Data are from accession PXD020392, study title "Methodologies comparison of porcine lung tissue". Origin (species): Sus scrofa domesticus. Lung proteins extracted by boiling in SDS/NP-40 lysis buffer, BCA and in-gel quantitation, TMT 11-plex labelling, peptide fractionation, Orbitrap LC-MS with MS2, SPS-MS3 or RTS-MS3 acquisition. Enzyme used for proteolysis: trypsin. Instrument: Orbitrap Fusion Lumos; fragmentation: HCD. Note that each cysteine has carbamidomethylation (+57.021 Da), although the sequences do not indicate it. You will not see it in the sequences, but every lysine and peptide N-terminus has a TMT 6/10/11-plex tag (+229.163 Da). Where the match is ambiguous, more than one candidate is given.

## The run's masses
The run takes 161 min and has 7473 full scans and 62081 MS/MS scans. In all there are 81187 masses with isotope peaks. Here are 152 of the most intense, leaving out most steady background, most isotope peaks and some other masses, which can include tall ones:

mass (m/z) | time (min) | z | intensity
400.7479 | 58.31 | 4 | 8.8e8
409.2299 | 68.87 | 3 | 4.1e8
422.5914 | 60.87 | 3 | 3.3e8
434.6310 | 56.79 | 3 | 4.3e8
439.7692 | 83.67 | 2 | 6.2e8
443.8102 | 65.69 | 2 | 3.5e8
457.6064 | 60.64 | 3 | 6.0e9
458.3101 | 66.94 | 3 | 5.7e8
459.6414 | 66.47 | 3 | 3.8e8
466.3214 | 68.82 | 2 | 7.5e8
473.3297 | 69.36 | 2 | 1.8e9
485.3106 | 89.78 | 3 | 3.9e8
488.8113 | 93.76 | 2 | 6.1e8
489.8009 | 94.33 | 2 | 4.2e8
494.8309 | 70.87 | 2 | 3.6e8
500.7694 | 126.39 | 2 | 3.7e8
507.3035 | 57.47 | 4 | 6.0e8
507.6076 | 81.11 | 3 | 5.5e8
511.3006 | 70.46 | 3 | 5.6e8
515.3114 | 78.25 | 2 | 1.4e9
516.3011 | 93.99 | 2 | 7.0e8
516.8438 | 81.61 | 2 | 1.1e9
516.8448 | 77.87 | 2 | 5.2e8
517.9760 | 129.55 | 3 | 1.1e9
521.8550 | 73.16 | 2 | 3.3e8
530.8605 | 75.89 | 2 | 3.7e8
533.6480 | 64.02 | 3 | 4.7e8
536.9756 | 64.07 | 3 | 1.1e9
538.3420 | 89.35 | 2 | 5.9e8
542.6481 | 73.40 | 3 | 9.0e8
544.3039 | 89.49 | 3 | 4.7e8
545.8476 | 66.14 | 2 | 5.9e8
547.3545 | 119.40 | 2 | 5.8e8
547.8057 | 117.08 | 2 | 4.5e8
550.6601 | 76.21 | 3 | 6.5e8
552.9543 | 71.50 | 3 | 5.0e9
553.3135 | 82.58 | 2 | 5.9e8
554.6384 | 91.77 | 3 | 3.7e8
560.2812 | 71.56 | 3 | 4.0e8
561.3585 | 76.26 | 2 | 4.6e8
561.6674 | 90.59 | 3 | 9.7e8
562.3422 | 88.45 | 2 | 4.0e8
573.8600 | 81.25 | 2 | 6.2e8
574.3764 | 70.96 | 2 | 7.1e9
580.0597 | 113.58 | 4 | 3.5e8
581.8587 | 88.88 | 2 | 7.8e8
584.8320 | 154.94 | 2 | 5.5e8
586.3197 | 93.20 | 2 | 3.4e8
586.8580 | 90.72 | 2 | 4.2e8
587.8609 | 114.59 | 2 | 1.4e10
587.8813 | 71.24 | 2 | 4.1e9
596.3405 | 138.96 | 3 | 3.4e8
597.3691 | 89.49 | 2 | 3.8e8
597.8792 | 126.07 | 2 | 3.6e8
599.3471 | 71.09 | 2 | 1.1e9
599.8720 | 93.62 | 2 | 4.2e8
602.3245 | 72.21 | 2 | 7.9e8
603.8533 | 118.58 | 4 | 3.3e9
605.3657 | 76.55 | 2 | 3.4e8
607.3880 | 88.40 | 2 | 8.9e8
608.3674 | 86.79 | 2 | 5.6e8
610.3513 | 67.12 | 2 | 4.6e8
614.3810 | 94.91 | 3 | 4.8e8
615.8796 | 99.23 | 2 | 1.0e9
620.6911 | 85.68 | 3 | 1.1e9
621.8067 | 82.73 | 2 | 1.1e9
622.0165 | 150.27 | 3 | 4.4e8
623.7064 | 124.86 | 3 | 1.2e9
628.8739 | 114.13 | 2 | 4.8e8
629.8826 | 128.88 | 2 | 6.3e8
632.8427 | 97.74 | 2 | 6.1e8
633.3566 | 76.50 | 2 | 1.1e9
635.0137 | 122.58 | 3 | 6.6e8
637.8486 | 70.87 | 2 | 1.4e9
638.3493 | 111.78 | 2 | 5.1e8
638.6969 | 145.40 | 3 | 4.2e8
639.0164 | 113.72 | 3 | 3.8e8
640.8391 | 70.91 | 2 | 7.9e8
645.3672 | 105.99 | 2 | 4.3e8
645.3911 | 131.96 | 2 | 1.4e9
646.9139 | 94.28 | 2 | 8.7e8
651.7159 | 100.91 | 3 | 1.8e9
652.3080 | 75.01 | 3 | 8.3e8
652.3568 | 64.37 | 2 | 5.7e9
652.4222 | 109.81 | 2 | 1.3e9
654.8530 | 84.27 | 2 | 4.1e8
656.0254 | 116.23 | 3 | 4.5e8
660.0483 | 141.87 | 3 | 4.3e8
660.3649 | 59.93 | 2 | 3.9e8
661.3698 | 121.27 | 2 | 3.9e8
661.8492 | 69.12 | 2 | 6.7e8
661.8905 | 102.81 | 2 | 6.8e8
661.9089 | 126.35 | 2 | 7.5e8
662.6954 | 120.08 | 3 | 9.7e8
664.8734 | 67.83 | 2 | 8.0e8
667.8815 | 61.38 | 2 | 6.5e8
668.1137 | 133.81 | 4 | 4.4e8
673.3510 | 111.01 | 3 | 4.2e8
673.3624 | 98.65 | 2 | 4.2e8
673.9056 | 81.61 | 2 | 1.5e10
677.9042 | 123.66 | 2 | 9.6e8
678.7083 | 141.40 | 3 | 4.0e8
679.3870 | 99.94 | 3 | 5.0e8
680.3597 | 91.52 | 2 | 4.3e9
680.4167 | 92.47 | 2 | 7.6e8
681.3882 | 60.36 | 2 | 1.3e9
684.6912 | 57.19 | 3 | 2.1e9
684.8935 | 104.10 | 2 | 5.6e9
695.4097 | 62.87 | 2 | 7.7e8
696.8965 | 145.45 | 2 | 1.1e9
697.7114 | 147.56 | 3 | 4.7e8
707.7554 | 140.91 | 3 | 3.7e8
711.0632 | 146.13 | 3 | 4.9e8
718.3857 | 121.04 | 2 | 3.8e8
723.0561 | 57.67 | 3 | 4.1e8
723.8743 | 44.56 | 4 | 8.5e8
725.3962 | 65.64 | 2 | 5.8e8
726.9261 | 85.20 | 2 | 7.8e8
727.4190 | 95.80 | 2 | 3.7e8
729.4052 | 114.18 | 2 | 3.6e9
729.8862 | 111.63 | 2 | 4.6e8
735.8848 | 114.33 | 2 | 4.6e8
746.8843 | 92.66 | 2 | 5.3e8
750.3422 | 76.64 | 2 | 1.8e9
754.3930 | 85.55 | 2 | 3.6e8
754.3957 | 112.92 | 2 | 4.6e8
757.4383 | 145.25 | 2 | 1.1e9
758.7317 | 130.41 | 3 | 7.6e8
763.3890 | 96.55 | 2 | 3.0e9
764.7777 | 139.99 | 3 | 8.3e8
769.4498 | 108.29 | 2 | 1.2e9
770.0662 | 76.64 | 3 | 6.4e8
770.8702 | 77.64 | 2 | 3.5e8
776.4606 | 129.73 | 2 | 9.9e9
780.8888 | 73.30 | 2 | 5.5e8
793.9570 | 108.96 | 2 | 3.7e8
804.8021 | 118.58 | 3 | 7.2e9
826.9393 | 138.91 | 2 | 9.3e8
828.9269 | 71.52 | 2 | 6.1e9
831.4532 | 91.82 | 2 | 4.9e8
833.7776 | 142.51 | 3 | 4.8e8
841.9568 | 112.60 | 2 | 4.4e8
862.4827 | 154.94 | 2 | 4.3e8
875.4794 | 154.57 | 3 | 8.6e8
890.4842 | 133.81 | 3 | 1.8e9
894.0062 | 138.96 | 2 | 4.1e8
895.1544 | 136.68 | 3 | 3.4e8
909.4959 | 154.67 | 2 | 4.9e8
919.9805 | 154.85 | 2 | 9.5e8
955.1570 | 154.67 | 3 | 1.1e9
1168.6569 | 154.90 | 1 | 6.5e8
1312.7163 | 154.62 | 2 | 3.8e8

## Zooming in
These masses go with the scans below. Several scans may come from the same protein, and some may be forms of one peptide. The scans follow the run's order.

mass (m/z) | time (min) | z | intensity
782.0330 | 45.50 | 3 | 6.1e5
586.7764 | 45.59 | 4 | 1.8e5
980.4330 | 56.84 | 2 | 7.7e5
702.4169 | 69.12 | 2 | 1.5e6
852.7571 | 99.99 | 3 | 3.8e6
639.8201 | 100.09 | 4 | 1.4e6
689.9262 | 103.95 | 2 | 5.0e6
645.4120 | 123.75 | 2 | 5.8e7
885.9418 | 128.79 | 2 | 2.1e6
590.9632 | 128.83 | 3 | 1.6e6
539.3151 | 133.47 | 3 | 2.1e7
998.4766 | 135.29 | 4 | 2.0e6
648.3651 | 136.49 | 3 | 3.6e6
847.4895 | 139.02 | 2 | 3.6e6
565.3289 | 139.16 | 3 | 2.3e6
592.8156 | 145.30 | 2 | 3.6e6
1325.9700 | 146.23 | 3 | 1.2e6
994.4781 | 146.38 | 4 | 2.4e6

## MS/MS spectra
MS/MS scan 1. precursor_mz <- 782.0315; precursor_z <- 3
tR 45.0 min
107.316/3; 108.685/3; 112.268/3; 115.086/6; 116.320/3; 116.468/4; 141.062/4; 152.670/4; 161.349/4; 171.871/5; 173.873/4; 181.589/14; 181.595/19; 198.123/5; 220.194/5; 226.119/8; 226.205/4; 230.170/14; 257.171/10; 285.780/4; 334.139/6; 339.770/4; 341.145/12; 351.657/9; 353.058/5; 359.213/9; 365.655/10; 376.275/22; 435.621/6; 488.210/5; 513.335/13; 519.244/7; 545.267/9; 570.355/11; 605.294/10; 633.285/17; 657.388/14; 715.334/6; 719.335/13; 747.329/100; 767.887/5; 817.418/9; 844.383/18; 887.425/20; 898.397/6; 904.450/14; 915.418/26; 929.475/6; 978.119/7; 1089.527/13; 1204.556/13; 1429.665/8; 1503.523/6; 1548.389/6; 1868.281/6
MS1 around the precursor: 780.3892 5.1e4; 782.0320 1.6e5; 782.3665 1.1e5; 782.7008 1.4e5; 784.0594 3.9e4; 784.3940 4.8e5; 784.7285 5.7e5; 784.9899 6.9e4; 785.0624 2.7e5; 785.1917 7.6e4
Ion assignments: 747.329 b4+, 915.418 b6+, 376.275 y1+, 887.425 y6-NH3+, 844.383 b5+, 633.285 b3+, 904.450 y6+, 657.388 y4+, 230.170 whole tag, 513.335 y2+, 719.335 a4+, 1089.527 y9+, 1204.556 y10+, 341.145 internal PQN[+0.9840], 570.355 y3+, 605.294 a3+, 257.171 y2++, 359.213 b1+, 817.418 y5+, 545.267 y9++, 226.119 internal PQ, 1429.665 y12+, 519.244 b2+, 715.334 y12++, 898.397 b6-NH3+, 198.123 internal PQ-CO
Potential peptides: {"ECNNPAPQN[+0.9840]GGASCSGHK": "90%"}

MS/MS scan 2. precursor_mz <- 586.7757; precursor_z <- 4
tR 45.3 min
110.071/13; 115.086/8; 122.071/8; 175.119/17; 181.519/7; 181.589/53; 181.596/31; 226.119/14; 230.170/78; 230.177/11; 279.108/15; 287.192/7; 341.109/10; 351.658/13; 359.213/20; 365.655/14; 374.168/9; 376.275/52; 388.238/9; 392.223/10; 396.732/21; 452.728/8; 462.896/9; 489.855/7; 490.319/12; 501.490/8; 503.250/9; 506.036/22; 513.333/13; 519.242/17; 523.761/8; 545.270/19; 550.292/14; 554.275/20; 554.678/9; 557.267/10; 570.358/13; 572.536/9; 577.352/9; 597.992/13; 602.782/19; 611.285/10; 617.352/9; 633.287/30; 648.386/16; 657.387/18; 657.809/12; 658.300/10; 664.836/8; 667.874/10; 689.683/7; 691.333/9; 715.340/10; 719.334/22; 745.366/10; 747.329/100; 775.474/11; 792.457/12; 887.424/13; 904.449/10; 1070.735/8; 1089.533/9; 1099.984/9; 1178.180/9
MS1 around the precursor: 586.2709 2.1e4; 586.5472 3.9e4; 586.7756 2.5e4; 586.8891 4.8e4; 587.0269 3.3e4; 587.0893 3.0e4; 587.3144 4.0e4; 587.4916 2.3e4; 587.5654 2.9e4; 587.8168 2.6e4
Same neutral mass as scan 1, in a different charge state and at about the same time. Recurring here: scan 1's y1+, y2+, y3+, y4+, y6+, y9+, y9++ and y12++.
Ion assignments: 747.329 b4+, 230.170 whole tag, 376.275 y1+, 633.287 b3+, 719.334 a4+, 359.213 b1+, 545.270 y9++, 602.782 y10++, 657.387 y4+, 519.242 b2+, 110.071 imm H, 570.358 y3+, 887.424 y6-NH3+, 513.333 y2+, 657.809 y11-H2O++, 715.340 y12++, 658.300 y11-NH3++, 904.449 y6+, 1089.533 y9+, 452.728 y6++
Potential peptides: {"ECNNPAPQN[+0.9840]GGASCSGHK": "90%"}

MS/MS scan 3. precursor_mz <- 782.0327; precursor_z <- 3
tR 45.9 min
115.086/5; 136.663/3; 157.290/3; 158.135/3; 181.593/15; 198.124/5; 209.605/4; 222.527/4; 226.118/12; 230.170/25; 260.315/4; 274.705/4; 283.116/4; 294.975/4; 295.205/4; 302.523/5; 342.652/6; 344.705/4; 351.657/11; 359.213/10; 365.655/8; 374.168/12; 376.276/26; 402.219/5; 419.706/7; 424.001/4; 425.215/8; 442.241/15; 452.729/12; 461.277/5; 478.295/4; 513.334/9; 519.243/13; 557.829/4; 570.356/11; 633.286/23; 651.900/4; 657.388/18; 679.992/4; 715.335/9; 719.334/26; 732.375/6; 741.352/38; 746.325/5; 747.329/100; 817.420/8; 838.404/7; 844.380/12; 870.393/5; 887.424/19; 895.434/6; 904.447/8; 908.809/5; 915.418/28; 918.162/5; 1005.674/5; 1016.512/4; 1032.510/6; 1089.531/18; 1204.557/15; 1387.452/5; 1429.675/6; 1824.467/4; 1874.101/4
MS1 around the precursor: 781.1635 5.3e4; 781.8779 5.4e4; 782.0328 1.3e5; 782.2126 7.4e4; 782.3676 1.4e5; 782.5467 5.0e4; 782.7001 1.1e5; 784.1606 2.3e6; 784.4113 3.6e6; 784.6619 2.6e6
Same neutral mass as scan 2, at another charge. Shared peaks include that scan's y1+, y2+, y3+, y4+, y6+, y6++, y9+ and y12++.
Ion assignments: 747.329 b4+, 915.418 b6+, 376.276 y1+, 719.334 a4+, 230.170 whole tag, 633.286 b3+, 887.424 y6-NH3+, 1089.531 y9+, 657.388 y4+, 1204.557 y10+, 519.243 b2+, 844.380 b5+, 452.729 y6++, 226.118 internal PQ, 570.356 y3+, 359.213 b1+, 513.334 y2+, 715.335 y12++, 817.420 y5+, 904.447 y6+, 1429.675 y12+, 1032.510 y8+, 198.124 internal PQ-CO
Potential peptides: {"ECNNPAPQN[+0.9840]GGASCSGHK": "90%"}

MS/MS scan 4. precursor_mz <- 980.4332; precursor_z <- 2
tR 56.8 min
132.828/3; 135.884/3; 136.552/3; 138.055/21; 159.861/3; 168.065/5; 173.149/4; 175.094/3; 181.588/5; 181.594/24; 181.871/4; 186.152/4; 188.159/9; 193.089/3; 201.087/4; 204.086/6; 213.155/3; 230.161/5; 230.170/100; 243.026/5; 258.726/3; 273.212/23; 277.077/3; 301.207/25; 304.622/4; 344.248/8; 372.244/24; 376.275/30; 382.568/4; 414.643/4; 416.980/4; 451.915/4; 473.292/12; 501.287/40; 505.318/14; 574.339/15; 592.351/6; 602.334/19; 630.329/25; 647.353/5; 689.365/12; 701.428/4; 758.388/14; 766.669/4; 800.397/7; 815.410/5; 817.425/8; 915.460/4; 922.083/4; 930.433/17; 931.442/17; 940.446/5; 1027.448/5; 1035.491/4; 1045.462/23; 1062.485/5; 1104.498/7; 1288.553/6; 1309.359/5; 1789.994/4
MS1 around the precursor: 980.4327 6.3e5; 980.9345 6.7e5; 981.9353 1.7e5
Ion assignments: -
Potential peptides: none found

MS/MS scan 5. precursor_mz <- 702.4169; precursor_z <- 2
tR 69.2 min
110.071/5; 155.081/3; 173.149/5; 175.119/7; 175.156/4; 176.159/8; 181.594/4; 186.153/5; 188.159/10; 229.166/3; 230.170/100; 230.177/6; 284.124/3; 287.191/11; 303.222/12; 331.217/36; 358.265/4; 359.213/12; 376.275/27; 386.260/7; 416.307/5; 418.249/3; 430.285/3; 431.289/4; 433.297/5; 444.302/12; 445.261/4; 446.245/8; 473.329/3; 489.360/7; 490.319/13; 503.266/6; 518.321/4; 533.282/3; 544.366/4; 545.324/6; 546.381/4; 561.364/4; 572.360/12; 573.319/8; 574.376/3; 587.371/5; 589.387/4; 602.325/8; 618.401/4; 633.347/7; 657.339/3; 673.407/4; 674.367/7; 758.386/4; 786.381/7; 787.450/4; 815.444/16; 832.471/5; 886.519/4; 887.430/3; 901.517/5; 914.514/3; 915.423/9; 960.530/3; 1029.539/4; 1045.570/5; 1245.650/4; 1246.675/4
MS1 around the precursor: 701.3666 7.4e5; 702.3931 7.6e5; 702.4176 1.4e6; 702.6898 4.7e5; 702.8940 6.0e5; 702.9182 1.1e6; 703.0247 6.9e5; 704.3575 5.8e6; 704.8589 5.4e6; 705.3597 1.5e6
Ion assignments: 230.170 whole tag, 331.217 b1+, 376.275 y1+, 815.444 b5+, 490.319 y2+, 572.360 b3+, 303.222 a1+, 444.302 b2+, 416.307 a2+, 832.471 y5+, 358.265 y1-H2O+, 787.450 a5+, 589.387 y3+, 544.366 a3+, 886.519 a6+, 914.514 b6+, 960.530 y6+
Potential peptides: {"TLQENVNK": "99%"}

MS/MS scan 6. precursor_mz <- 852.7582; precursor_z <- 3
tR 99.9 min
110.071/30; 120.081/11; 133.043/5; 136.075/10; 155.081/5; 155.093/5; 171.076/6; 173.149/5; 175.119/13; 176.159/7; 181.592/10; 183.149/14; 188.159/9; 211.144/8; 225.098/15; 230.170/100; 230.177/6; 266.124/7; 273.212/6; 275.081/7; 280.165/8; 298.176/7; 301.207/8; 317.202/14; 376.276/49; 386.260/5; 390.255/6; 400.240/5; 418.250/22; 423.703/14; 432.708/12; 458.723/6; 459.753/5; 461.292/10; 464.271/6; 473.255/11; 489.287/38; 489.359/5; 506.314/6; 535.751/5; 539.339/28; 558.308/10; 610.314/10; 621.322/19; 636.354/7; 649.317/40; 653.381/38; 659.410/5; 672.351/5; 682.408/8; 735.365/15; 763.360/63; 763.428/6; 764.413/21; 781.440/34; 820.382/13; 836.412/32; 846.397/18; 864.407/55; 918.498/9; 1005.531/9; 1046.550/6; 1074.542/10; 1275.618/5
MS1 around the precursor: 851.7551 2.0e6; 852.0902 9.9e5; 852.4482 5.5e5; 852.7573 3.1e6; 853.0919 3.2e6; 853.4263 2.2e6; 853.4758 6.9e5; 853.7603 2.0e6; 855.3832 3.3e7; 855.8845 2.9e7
Ion assignments: 230.170 whole tag, 763.360 b5+, 864.407 b6+, 376.276 y1+, 649.317 b4+, 653.381 y3+, 489.287 b3+, 781.440 y4+, 836.412 a6+, 110.071 imm H, 539.339 y2+, 418.250 b2+, 764.413 y4-NH3+, 621.322 a4+, 846.397 b6-H2O+, 225.098 internal SH, 735.365 a5+, 317.202 b1+, 183.149 internal PL-CO, 120.081 imm F, 461.292 a3+, 136.075 imm Y, 1074.542 b8+, 1005.531 y6+, 918.498 y5+, 280.165 internal PLS-H2O, 211.144 internal PL, 266.124 internal HQ, 298.176 internal PLS, 636.354 y3-NH3+, 275.081 internal CN, 1046.550 a8+, 763.428 y4-H2O+, 390.255 a2+, 133.043 imm C(cam), 400.240 b2-H2O+, 459.753 y5++, 1275.618 b10+
Potential peptides: {"STACNTPLSNFESHQNYK": "99%"}

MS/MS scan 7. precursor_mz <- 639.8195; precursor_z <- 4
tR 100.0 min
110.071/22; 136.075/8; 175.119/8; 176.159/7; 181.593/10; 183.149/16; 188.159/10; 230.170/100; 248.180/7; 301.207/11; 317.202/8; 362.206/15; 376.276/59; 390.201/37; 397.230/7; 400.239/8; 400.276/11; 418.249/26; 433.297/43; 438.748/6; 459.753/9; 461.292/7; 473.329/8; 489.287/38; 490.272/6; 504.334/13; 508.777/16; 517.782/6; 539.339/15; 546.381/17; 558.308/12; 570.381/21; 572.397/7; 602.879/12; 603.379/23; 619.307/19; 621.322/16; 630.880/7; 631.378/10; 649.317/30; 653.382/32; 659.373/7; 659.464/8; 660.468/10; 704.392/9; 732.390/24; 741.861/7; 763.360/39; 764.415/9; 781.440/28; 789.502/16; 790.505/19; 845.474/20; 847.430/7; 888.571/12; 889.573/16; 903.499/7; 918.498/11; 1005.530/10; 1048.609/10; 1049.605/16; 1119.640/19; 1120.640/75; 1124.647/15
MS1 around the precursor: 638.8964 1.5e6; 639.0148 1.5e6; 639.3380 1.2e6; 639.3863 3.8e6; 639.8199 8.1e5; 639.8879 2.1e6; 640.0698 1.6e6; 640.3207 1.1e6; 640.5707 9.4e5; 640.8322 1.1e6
The same neutral mass as scan 6, at another charge and at about the same time. Recurring here: that scan's b5+, y1+, y2+, y3+, y4+, y5+, y5++ and y6+.
Ion assignments: 230.170 whole tag, 376.276 y1+, 763.360 b5+, 489.287 b3+, 653.382 y3+, 649.317 b4+, 781.440 y4+, 418.249 b2+, 110.071 imm H, 621.322 a4+, 539.339 y2+, 918.498 y5+, 1005.530 y6+, 459.753 y5++, 764.415 y4-NH3+, 400.239 b2-H2O+, 317.202 b1+, 136.075 imm Y, 741.861 y10++, 461.292 a3+
Potential peptides: {"STACNTPLSNFESHQNYK": "99%"}

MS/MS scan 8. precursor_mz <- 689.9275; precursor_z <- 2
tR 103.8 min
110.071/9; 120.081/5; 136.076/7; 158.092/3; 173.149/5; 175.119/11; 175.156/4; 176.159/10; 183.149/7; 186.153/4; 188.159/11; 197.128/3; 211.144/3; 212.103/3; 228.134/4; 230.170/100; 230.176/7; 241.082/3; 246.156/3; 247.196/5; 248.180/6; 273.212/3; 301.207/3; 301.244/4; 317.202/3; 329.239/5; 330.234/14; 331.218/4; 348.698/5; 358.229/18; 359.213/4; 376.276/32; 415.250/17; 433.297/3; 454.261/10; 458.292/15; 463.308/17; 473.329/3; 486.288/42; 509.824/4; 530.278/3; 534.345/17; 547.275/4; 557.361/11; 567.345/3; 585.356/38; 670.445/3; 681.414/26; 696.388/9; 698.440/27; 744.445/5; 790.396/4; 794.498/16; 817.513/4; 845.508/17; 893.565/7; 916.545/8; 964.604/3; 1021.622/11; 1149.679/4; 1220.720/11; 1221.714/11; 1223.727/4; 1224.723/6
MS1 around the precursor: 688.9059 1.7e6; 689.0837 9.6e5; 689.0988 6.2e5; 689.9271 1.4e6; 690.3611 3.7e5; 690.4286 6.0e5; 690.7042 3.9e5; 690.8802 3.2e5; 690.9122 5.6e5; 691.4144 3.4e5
Ion assignments: 230.170 whole tag, 486.288 b3+, 585.356 b4+, 376.276 y1+, 698.440 b5+, 681.414 y4+, 358.229 b1+, 534.345 y3+, 845.508 b6+, 415.250 b2+, 463.308 y2+, 794.498 y5+, 458.292 a3+, 330.234 a1+, 557.361 a4+, 1021.622 y8+, 916.545 b7+, 893.565 y6+, 120.081 imm F, 228.134 internal GAV, 817.513 a6+, 567.345 b4-H2O+, 670.445 a5+, 964.604 y7+
Potential peptides: {"QGAVLFASK": "99%"}

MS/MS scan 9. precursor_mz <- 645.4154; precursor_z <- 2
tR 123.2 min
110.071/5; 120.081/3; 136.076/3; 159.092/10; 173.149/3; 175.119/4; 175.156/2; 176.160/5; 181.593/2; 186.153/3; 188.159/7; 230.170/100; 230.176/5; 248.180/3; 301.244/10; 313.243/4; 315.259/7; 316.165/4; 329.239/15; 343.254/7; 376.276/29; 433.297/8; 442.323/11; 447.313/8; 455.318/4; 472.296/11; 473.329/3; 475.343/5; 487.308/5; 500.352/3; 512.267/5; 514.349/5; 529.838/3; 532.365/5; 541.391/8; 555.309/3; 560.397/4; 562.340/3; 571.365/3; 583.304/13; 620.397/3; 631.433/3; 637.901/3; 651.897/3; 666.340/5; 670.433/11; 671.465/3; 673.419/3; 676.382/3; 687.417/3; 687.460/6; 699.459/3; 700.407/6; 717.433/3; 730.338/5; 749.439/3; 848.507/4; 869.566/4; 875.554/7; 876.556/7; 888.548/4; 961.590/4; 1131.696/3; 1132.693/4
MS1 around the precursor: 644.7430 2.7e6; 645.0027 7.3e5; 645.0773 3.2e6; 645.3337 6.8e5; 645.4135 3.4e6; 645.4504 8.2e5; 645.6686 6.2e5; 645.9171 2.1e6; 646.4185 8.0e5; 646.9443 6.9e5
Ion assignments: 230.170 whole tag, 376.276 y1+, 329.239 b1+, 442.323 b2+, 670.433 b4+, 472.296 y6-H2O++, 301.244 a1+, 541.391 b3+, 961.590 y6+, 848.507 y5+, 620.397 y3+, 749.439 y4+
Potential peptides: {"VIVEMLK": "65%", "IVVEMIK": "5%", "none of these": "30%"}
Another sequence also explains some of the peaks.
Looks chimeric with: IEVEKPFAIAK (3+), giving 447.313 y2+, 560.397 y3+, 571.365 b3+, 631.433 y4+, 700.407 b4+, 875.554 y6+

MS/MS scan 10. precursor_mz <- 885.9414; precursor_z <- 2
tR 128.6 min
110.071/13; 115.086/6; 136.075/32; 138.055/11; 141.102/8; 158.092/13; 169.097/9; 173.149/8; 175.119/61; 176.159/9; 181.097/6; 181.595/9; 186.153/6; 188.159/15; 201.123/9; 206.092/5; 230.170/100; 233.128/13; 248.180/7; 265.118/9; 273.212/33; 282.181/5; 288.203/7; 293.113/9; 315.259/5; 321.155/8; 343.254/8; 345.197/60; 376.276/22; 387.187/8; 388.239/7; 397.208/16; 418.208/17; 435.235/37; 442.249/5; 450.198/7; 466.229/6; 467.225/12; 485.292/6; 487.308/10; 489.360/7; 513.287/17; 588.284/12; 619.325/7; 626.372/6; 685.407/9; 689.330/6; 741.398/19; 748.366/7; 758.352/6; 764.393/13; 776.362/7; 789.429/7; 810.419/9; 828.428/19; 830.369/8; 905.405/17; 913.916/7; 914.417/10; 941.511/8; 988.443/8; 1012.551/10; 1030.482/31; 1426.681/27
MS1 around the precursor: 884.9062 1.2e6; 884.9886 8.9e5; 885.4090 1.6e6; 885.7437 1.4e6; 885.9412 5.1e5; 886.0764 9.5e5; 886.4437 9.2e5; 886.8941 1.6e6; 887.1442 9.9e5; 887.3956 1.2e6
Ion assignments: 230.170 whole tag, 175.119 y1+, 345.197 b1+, 136.075 imm Y, 1030.482 y8+, 1426.681 y12+, 741.398 b5+, 828.428 b6+, 513.287 b3+, 397.208 internal PALD, 158.092 y1-NH3+, 467.225 y3+, 1012.551 b8+, 810.419 b6-H2O+, 387.187 internal ALDS, 830.369 y6+, 941.511 b7+, 450.198 y3-NH3+, 626.372 b4+, 485.292 a3+, 442.249 b2+, 282.181 internal PAL
Potential peptides: {"DPALDSLAYEYER": "99%"}

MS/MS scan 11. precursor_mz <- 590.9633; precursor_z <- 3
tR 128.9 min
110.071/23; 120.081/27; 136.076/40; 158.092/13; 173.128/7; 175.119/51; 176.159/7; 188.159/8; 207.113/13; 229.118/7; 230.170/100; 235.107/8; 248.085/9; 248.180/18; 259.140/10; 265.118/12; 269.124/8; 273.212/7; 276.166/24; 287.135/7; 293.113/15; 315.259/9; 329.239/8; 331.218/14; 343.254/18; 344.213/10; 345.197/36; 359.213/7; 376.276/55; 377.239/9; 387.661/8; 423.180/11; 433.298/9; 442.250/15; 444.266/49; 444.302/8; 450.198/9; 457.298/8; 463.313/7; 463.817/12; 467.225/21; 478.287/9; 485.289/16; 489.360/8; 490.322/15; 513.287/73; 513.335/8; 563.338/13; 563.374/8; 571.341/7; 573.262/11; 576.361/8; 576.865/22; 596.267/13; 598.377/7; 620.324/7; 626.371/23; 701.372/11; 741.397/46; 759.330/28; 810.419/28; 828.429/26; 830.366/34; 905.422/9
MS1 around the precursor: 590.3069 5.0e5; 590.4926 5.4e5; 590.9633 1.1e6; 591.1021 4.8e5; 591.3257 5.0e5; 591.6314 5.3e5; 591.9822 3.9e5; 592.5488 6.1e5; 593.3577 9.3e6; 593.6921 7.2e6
Same neutral mass as scan 10, at another charge and at about the same time. The peaks in common include scan 10's b2+, b3+, b4+, b5+, b6+, y1+, y3+ and y6+.
Ion assignments: 230.170 whole tag, 513.287 b3+, 175.119 y1+, 741.397 b5+, 136.076 imm Y, 345.197 b1+, 830.366 y6+, 759.330 y5+, 810.419 b6-H2O+, 828.429 b6+, 626.371 b4+, 467.225 y3+, 485.289 a3+, 293.113 internal YE, 442.250 b2+, 596.267 y4+, 158.092 y1-NH3+, 207.113 internal AY-CO, 265.118 internal YE-CO, 573.262 y9++, 450.198 y3-NH3+, 235.107 internal AY, 287.135 y2-NH3+, 598.377 a4+, 229.118 internal LD
Potential peptides: {"DPALDSLAYEYER": "99%"}

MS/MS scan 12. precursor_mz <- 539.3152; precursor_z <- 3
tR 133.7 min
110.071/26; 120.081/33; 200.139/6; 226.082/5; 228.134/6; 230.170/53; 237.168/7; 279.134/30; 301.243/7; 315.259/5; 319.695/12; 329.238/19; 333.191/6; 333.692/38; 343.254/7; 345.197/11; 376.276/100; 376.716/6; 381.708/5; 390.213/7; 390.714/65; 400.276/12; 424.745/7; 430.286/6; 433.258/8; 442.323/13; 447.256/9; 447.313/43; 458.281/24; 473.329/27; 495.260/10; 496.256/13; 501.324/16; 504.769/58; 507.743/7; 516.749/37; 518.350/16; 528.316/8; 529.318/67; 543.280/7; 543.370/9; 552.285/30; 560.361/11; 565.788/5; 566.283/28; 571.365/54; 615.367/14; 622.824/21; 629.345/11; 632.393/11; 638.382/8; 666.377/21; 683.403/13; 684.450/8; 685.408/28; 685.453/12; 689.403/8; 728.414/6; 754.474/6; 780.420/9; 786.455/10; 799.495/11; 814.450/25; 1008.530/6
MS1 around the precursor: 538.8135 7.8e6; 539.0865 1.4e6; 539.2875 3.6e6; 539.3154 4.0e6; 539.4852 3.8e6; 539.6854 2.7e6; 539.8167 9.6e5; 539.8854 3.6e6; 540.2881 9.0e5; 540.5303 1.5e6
Ion assignments: 376.276 y1+, 571.365 b3+, 230.170 whole tag, 685.408 b4+, 473.329 y2+, 814.450 b5+, 458.281 b2+, 345.197 b1+, 560.361 y3+, 786.455 a5+, 543.370 a3+, 689.403 y4+, 237.168 y2++, 430.286 a2+
Potential peptides: {"DLLNELESPK": "99%"}

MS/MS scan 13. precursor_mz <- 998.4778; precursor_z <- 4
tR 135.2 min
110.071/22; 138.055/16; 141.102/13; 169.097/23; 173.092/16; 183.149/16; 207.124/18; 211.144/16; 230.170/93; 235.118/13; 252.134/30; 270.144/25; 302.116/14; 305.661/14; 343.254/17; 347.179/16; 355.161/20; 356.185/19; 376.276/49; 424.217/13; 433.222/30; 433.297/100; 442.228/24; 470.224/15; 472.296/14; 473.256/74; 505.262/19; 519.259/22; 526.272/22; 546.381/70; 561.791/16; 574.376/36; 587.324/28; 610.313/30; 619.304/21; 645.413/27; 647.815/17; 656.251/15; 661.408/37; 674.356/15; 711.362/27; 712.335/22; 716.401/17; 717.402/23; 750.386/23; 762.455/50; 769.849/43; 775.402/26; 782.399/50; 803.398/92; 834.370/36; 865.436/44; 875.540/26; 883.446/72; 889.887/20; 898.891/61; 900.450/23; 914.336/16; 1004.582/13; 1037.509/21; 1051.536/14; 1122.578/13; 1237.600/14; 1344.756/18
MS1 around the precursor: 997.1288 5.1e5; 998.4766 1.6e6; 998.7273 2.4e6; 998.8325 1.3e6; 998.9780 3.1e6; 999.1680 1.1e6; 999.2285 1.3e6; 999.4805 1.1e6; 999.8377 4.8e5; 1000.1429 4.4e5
Ion assignments: 433.297 y2+, 230.170 whole tag, 473.256 b3+, 883.446 b7+, 546.381 y3+, 898.891 b16++, 782.399 b6+, 762.455 y5+, 376.276 y1+, 865.436 b7-H2O+, 769.849 b14++, 661.408 y4+, 834.370 b15++, 610.313 b4+, 433.222 b7-H2O++, 252.134 internal ATP-H2O, 711.362 b5+, 875.540 y6+, 270.144 internal ATP, 442.228 b7++, 169.097 internal PA, 526.272 b9++, 110.071 imm H, 712.335 b13++, 619.304 b11++, 355.161 internal PAAD, 889.887 b16-H2O++, 356.185 b5++, 1344.756 y11+, 647.815 b12++, 561.791 b10++, 173.092 internal TA, 347.179 b5-H2O++, 470.224 internal PATAE, 305.661 b4++, 1051.536 b9+, 1237.600 b11+, 141.102 internal PA-CO, 1004.582 y7+, 1122.578 b10+
Potential peptides: {"GADHTATPAADGEDEEMM[+15.9949]ATEVATPATAELTDLGK": "60%", "GADHTATPAADGEDEEM[+15.9949]MATEVATPATAELTDLGK": "40%"}
Positional isomers that this scan does not fully resolve.
Looks chimeric with: IEDSEPHIPLIDDTDAEDDAPTK (3+), giving 472.296 b2+, 574.376 y3+, 587.324 b3+, 645.413 y4+, 674.356 b4+, 803.398 b5+, 900.450 b6+, 1037.509 b7+

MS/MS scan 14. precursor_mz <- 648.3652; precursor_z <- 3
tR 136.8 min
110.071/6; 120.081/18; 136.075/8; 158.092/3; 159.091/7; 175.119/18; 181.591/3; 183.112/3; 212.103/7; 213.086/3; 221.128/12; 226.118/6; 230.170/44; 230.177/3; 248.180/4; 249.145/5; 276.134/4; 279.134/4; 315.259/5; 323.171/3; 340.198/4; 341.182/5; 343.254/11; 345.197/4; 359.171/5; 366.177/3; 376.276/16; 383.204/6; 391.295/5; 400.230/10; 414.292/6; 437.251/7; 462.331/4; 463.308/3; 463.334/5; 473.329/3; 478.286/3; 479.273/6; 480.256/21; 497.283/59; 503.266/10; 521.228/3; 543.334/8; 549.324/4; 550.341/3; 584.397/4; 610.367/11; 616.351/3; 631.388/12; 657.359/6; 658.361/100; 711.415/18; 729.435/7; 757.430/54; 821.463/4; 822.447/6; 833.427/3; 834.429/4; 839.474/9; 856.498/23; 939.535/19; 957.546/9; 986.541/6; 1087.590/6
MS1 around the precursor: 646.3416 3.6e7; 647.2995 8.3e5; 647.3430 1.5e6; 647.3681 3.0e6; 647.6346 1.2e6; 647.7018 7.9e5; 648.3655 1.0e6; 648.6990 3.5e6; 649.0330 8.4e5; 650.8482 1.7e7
Ion assignments: 658.361 b4+, 497.283 y4+, 757.430 b5+, 230.170 whole tag, 856.498 b6+, 480.256 y4-NH3+, 939.535 b7-H2O+, 120.081 imm F, 711.415 y6+, 175.119 y1+, 610.367 y5+, 343.254 b1+, 400.230 y3+, 839.474 y7+, 957.546 b7+, 543.334 b3+, 729.435 a5+, 226.118 internal PQ, 986.541 y8+, 479.273 y4-H2O+, 1087.590 y9+, 822.447 y7-NH3+, 383.204 y3-NH3+, 414.292 b2+, 249.145 y4++, 315.259 a1+, 276.134 internal FQ, 821.463 y7-H2O+, 323.171 internal PPQ, 158.092 y1-NH3+
Potential peptides: {"LAEDVVTFQTLPPQR": "99%"}

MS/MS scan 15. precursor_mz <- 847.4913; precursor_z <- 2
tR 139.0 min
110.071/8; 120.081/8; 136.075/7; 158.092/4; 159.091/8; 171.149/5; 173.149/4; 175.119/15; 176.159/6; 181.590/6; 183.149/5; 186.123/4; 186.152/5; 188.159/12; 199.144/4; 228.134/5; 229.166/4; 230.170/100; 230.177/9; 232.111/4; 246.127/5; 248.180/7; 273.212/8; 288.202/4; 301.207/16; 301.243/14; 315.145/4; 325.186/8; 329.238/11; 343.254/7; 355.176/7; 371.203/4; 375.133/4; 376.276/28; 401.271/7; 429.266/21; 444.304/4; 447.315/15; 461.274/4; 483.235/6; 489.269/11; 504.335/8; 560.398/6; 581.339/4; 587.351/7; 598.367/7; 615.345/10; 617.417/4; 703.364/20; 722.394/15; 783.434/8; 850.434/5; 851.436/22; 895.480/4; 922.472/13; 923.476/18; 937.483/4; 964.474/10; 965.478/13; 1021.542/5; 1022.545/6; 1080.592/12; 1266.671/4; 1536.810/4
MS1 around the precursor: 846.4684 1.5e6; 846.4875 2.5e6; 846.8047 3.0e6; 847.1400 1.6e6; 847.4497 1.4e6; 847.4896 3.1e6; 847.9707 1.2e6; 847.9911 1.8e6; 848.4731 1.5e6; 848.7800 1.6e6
Ion assignments: 230.170 whole tag, 376.276 y1+, 703.364 b4+, 301.243 a1+, 489.269 b2+, 329.238 b1+, 964.474 b6+, 120.081 imm F, 504.335 y2+, 850.434 b5+, 617.417 y3+, 461.274 a2+
Potential peptides: {"VCVDFNIIQK": "99%"}
Looks chimeric with: LTYDEAVQACLNDGAQIAK (3+), giving 444.304 b2+, 447.315 y2+, 560.398 y3+, 722.394 b4+, 851.436 b5+, 922.472 b6+, 1021.542 b7+

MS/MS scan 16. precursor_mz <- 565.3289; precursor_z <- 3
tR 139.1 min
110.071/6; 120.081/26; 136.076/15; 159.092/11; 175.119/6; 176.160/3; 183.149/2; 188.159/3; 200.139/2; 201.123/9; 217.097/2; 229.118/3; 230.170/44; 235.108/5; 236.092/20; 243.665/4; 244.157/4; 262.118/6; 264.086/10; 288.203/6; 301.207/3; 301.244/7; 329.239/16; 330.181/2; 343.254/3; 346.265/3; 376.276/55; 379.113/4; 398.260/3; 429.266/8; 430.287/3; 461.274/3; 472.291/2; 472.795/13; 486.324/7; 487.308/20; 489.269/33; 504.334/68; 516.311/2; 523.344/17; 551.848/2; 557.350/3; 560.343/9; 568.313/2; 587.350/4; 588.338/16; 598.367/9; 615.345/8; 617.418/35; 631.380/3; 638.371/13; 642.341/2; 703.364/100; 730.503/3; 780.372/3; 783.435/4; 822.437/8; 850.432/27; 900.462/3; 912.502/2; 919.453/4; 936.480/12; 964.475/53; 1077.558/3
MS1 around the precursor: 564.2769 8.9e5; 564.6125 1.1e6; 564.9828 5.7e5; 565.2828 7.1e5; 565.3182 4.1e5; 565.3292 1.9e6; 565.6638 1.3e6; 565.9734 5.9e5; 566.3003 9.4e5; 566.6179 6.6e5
The same neutral mass as scan 15, in a different charge state and at about the same time. The peaks in common include that scan's b1+, b2+, b4+, b5+, b6+, y1+, y2+ and y3+.
Ion assignments: 703.364 b4+, 504.334 y2+, 376.276 y1+, 964.475 b6+, 230.170 whole tag, 617.418 y3+, 489.269 b2+, 850.432 b5+, 120.081 imm F, 487.308 y2-NH3+, 329.239 b1+, 588.338 b3+, 936.480 a6+, 560.343 a3+, 822.437 a5+, 486.324 y2-H2O+, 301.244 a1+, 262.118 internal FN, 244.157 y2-NH3++, 730.503 y4+, 461.274 a2+, 1077.558 b7+
Potential peptides: {"VCVDFNIIQK": "99%"}

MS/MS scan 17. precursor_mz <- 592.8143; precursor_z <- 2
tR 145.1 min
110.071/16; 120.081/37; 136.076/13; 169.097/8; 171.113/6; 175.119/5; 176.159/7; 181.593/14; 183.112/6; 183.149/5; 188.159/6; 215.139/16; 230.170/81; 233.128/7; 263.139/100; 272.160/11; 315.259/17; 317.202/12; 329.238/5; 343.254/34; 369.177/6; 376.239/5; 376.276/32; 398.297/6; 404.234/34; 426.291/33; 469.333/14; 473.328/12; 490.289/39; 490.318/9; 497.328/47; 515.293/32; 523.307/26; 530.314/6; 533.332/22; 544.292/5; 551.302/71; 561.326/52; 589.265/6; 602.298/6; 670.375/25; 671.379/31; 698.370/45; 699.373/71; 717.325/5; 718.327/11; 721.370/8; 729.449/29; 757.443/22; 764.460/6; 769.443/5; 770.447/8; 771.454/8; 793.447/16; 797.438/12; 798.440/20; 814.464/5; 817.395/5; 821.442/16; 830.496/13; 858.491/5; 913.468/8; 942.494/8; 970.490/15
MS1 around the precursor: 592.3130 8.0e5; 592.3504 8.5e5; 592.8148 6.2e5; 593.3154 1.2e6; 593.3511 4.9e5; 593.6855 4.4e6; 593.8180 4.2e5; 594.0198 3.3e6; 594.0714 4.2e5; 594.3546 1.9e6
Ion assignments: 263.139 y2+, 230.170 whole tag, 561.326 b3+, 497.328 b3-CH4SO+, 490.289 b2+, 120.081 imm F, 343.254 b1+, 426.291 b2-CH4SO+, 757.443 b5-CH4SO+, 533.332 a3+, 315.259 a1+, 793.447 a5+, 821.442 b5+, 136.076 imm Y, 858.491 b6-CH4SO+
Potential peptides: {"LM[+15.9949]APYTPF": "98%"}

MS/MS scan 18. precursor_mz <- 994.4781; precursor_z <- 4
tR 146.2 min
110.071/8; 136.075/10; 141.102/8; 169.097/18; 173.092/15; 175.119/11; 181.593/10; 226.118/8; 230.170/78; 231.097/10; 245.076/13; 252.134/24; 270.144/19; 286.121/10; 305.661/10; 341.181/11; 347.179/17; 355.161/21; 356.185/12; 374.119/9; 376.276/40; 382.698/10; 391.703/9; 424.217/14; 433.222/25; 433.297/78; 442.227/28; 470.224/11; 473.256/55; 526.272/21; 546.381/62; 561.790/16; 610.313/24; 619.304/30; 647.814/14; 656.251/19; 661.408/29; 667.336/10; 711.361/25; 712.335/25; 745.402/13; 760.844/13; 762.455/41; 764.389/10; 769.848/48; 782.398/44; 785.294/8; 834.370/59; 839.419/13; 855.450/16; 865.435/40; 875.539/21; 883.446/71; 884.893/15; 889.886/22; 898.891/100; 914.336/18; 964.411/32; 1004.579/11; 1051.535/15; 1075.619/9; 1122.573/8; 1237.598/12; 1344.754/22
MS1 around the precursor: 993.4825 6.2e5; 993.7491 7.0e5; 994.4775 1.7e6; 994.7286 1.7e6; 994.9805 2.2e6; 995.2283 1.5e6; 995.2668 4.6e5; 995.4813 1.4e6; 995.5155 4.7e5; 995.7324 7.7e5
Ion assignments: 898.891 b16++, 230.170 whole tag, 433.297 y2+, 883.446 b7+, 546.381 y3+, 834.370 b15++, 473.256 b3+, 769.848 b14++, 782.398 b6+, 762.455 y5+, 376.276 y1+, 865.435 b7-H2O+, 964.411 b17++, 619.304 b11++, 661.408 y4+, 442.227 b7++, 711.361 b5+, 712.335 b13++, 433.222 b7-H2O++, 252.134 internal ATP-H2O, 610.313 b4+, 1344.754 y11+, 889.886 b16-H2O++, 526.272 b9++, 355.161 internal PAAD, 875.539 y6+, 270.144 internal ATP, 169.097 internal PA, 347.179 b5-H2O++, 855.450 a7+, 561.790 b10++, 1051.535 b9+, 173.092 internal TA, 647.814 b12++, 245.076 internal ED, 760.844 b14-H2O++, 1237.598 b11+, 356.185 b5++, 1004.579 y7+, 470.224 internal PATAE, 341.181 internal ATPA, 231.097 internal TE, 305.661 b4++, 764.389 b6-H2O+, 382.698 b6-H2O++, 374.119 internal EDE, 1075.619 y8+, 391.703 b6++, 1122.573 b10+, 110.071 imm H, 141.102 internal PA-CO
Potential peptides: {"GADHTATPAADGEDEEMMATEVATPATAELTDLGK": "99%"}

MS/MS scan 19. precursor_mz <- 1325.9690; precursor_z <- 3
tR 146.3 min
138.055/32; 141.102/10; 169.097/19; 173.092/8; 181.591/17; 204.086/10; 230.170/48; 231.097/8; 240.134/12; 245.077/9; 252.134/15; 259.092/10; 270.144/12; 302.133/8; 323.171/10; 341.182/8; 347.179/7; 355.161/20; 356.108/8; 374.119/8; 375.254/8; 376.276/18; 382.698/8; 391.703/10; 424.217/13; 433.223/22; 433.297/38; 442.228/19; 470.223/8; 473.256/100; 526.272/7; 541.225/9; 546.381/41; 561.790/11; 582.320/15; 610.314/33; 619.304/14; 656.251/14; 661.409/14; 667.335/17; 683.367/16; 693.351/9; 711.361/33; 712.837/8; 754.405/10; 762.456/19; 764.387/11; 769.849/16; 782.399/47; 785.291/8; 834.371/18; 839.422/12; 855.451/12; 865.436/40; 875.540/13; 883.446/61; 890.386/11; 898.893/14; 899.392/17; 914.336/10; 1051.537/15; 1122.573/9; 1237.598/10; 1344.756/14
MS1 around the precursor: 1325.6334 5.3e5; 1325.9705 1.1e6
Ion assignments: 473.256 b3+, 883.446 b7+, 230.170 whole tag, 782.399 b6+, 546.381 y3+, 865.436 b7-H2O+, 433.297 y2+, 610.314 b4+, 711.361 b5+, 433.223 b7-H2O++, 355.161 internal PAAD, 442.228 b7++, 762.456 y5+, 169.097 internal PA, 376.276 y1+, 834.371 b15++, 899.392 b16++ M+1, 683.367 a5+, 769.849 b14++, 1051.537 b9+, 582.320 a4+, 252.134 internal ATP-H2O, 898.893 b16++, 1344.756 y11+, 619.304 b11++, 661.409 y4+, 875.540 y6+, 270.144 internal ATP, 855.451 a7+, 240.134 internal PAA, 764.387 b6-H2O+, 561.790 b10++, 1237.598 b11+, 259.092 internal EE, 754.405 a6+, 391.703 b6++, 141.102 internal PA-CO, 1122.573 b10+, 693.351 b5-H2O+, 245.077 internal ED, 541.225 internal PAADGE, 374.119 internal EDE, 173.092 internal TA, 470.223 internal PATAE, 341.182 internal ATPA, 382.698 b6-H2O++, 356.108 internal EDE-H2O, 231.097 internal TE, 302.133 internal ATE, 526.272 b9++, 347.179 b5-H2O++
Potential peptides: {"GADHTATPAADGEDEEMMATEVATPATAELTDLGK as its M+1 isotope": "99%"}

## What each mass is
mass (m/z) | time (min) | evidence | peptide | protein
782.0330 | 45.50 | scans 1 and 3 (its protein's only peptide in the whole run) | ECNNPAPQN[+0.9840]GGASCSGHK | C8A (rests on one peptide)
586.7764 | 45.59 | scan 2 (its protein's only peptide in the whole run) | ECNNPAPQN[+0.9840]GGASCSGHK | C8A (rests on one peptide)
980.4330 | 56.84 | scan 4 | unknown | -
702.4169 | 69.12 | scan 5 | TLQENVNK | Exportin-5 (A0A8D1AZF2)
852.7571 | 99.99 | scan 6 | STACNTPLSNFESHQNYK | IARS1
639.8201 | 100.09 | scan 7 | STACNTPLSNFESHQNYK | IARS1
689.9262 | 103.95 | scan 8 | QGAVLFASK | WDR11
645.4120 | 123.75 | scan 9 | VIVEMLK (uncertain) | -
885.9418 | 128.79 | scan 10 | DPALDSLAYEYER | TRADD
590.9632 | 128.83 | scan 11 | DPALDSLAYEYER | TRADD
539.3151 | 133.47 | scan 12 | DLLNELESPK | WDR11
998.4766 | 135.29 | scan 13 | GADHTATPAADGEDEEMM[+15.9949]ATEVATPATAELTDLGK (site uncertain) | Exportin-5 (A0A8D1AZF2)
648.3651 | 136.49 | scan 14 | LAEDVVTFQTLPPQR | Exportin-5 (A0A8D1AZF2)
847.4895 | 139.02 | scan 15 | VCVDFNIIQK | IARS1
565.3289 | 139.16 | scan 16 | VCVDFNIIQK | IARS1
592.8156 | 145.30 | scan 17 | LM[+15.9949]APYTPF | IARS1
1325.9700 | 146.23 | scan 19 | GADHTATPAADGEDEEMMATEVATPATAELTDLGK as its M+1 isotope | Exportin-5 (A0A8D1AZF2)
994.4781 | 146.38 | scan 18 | GADHTATPAADGEDEEMMATEVATPATAELTDLGK | Exportin-5 (A0A8D1AZF2)

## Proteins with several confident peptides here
- Scans 5, 13, 14, 18 and 19: 3 peptides of Exportin-5 (A0A8D1AZF2). These scans cover residues 160-174, 196-203 and 977-1011 of its 1219 residues.
- Scans 6, 7, 15, 16 and 17: 3 peptides of Isoleucine--tRNA ligase, cytoplasmic (IARS1, A0A8D0NUF4). These scans cover residues 182-199, 335-344 and 768-775 of its 1262 residues.
- Scans 8 and 12: 2 peptides of WD repeat-containing protein 11 (WDR11, A0A4X1SRY5). These scans cover residues 1482-1490 and 1497-1506 of its 1512 residues.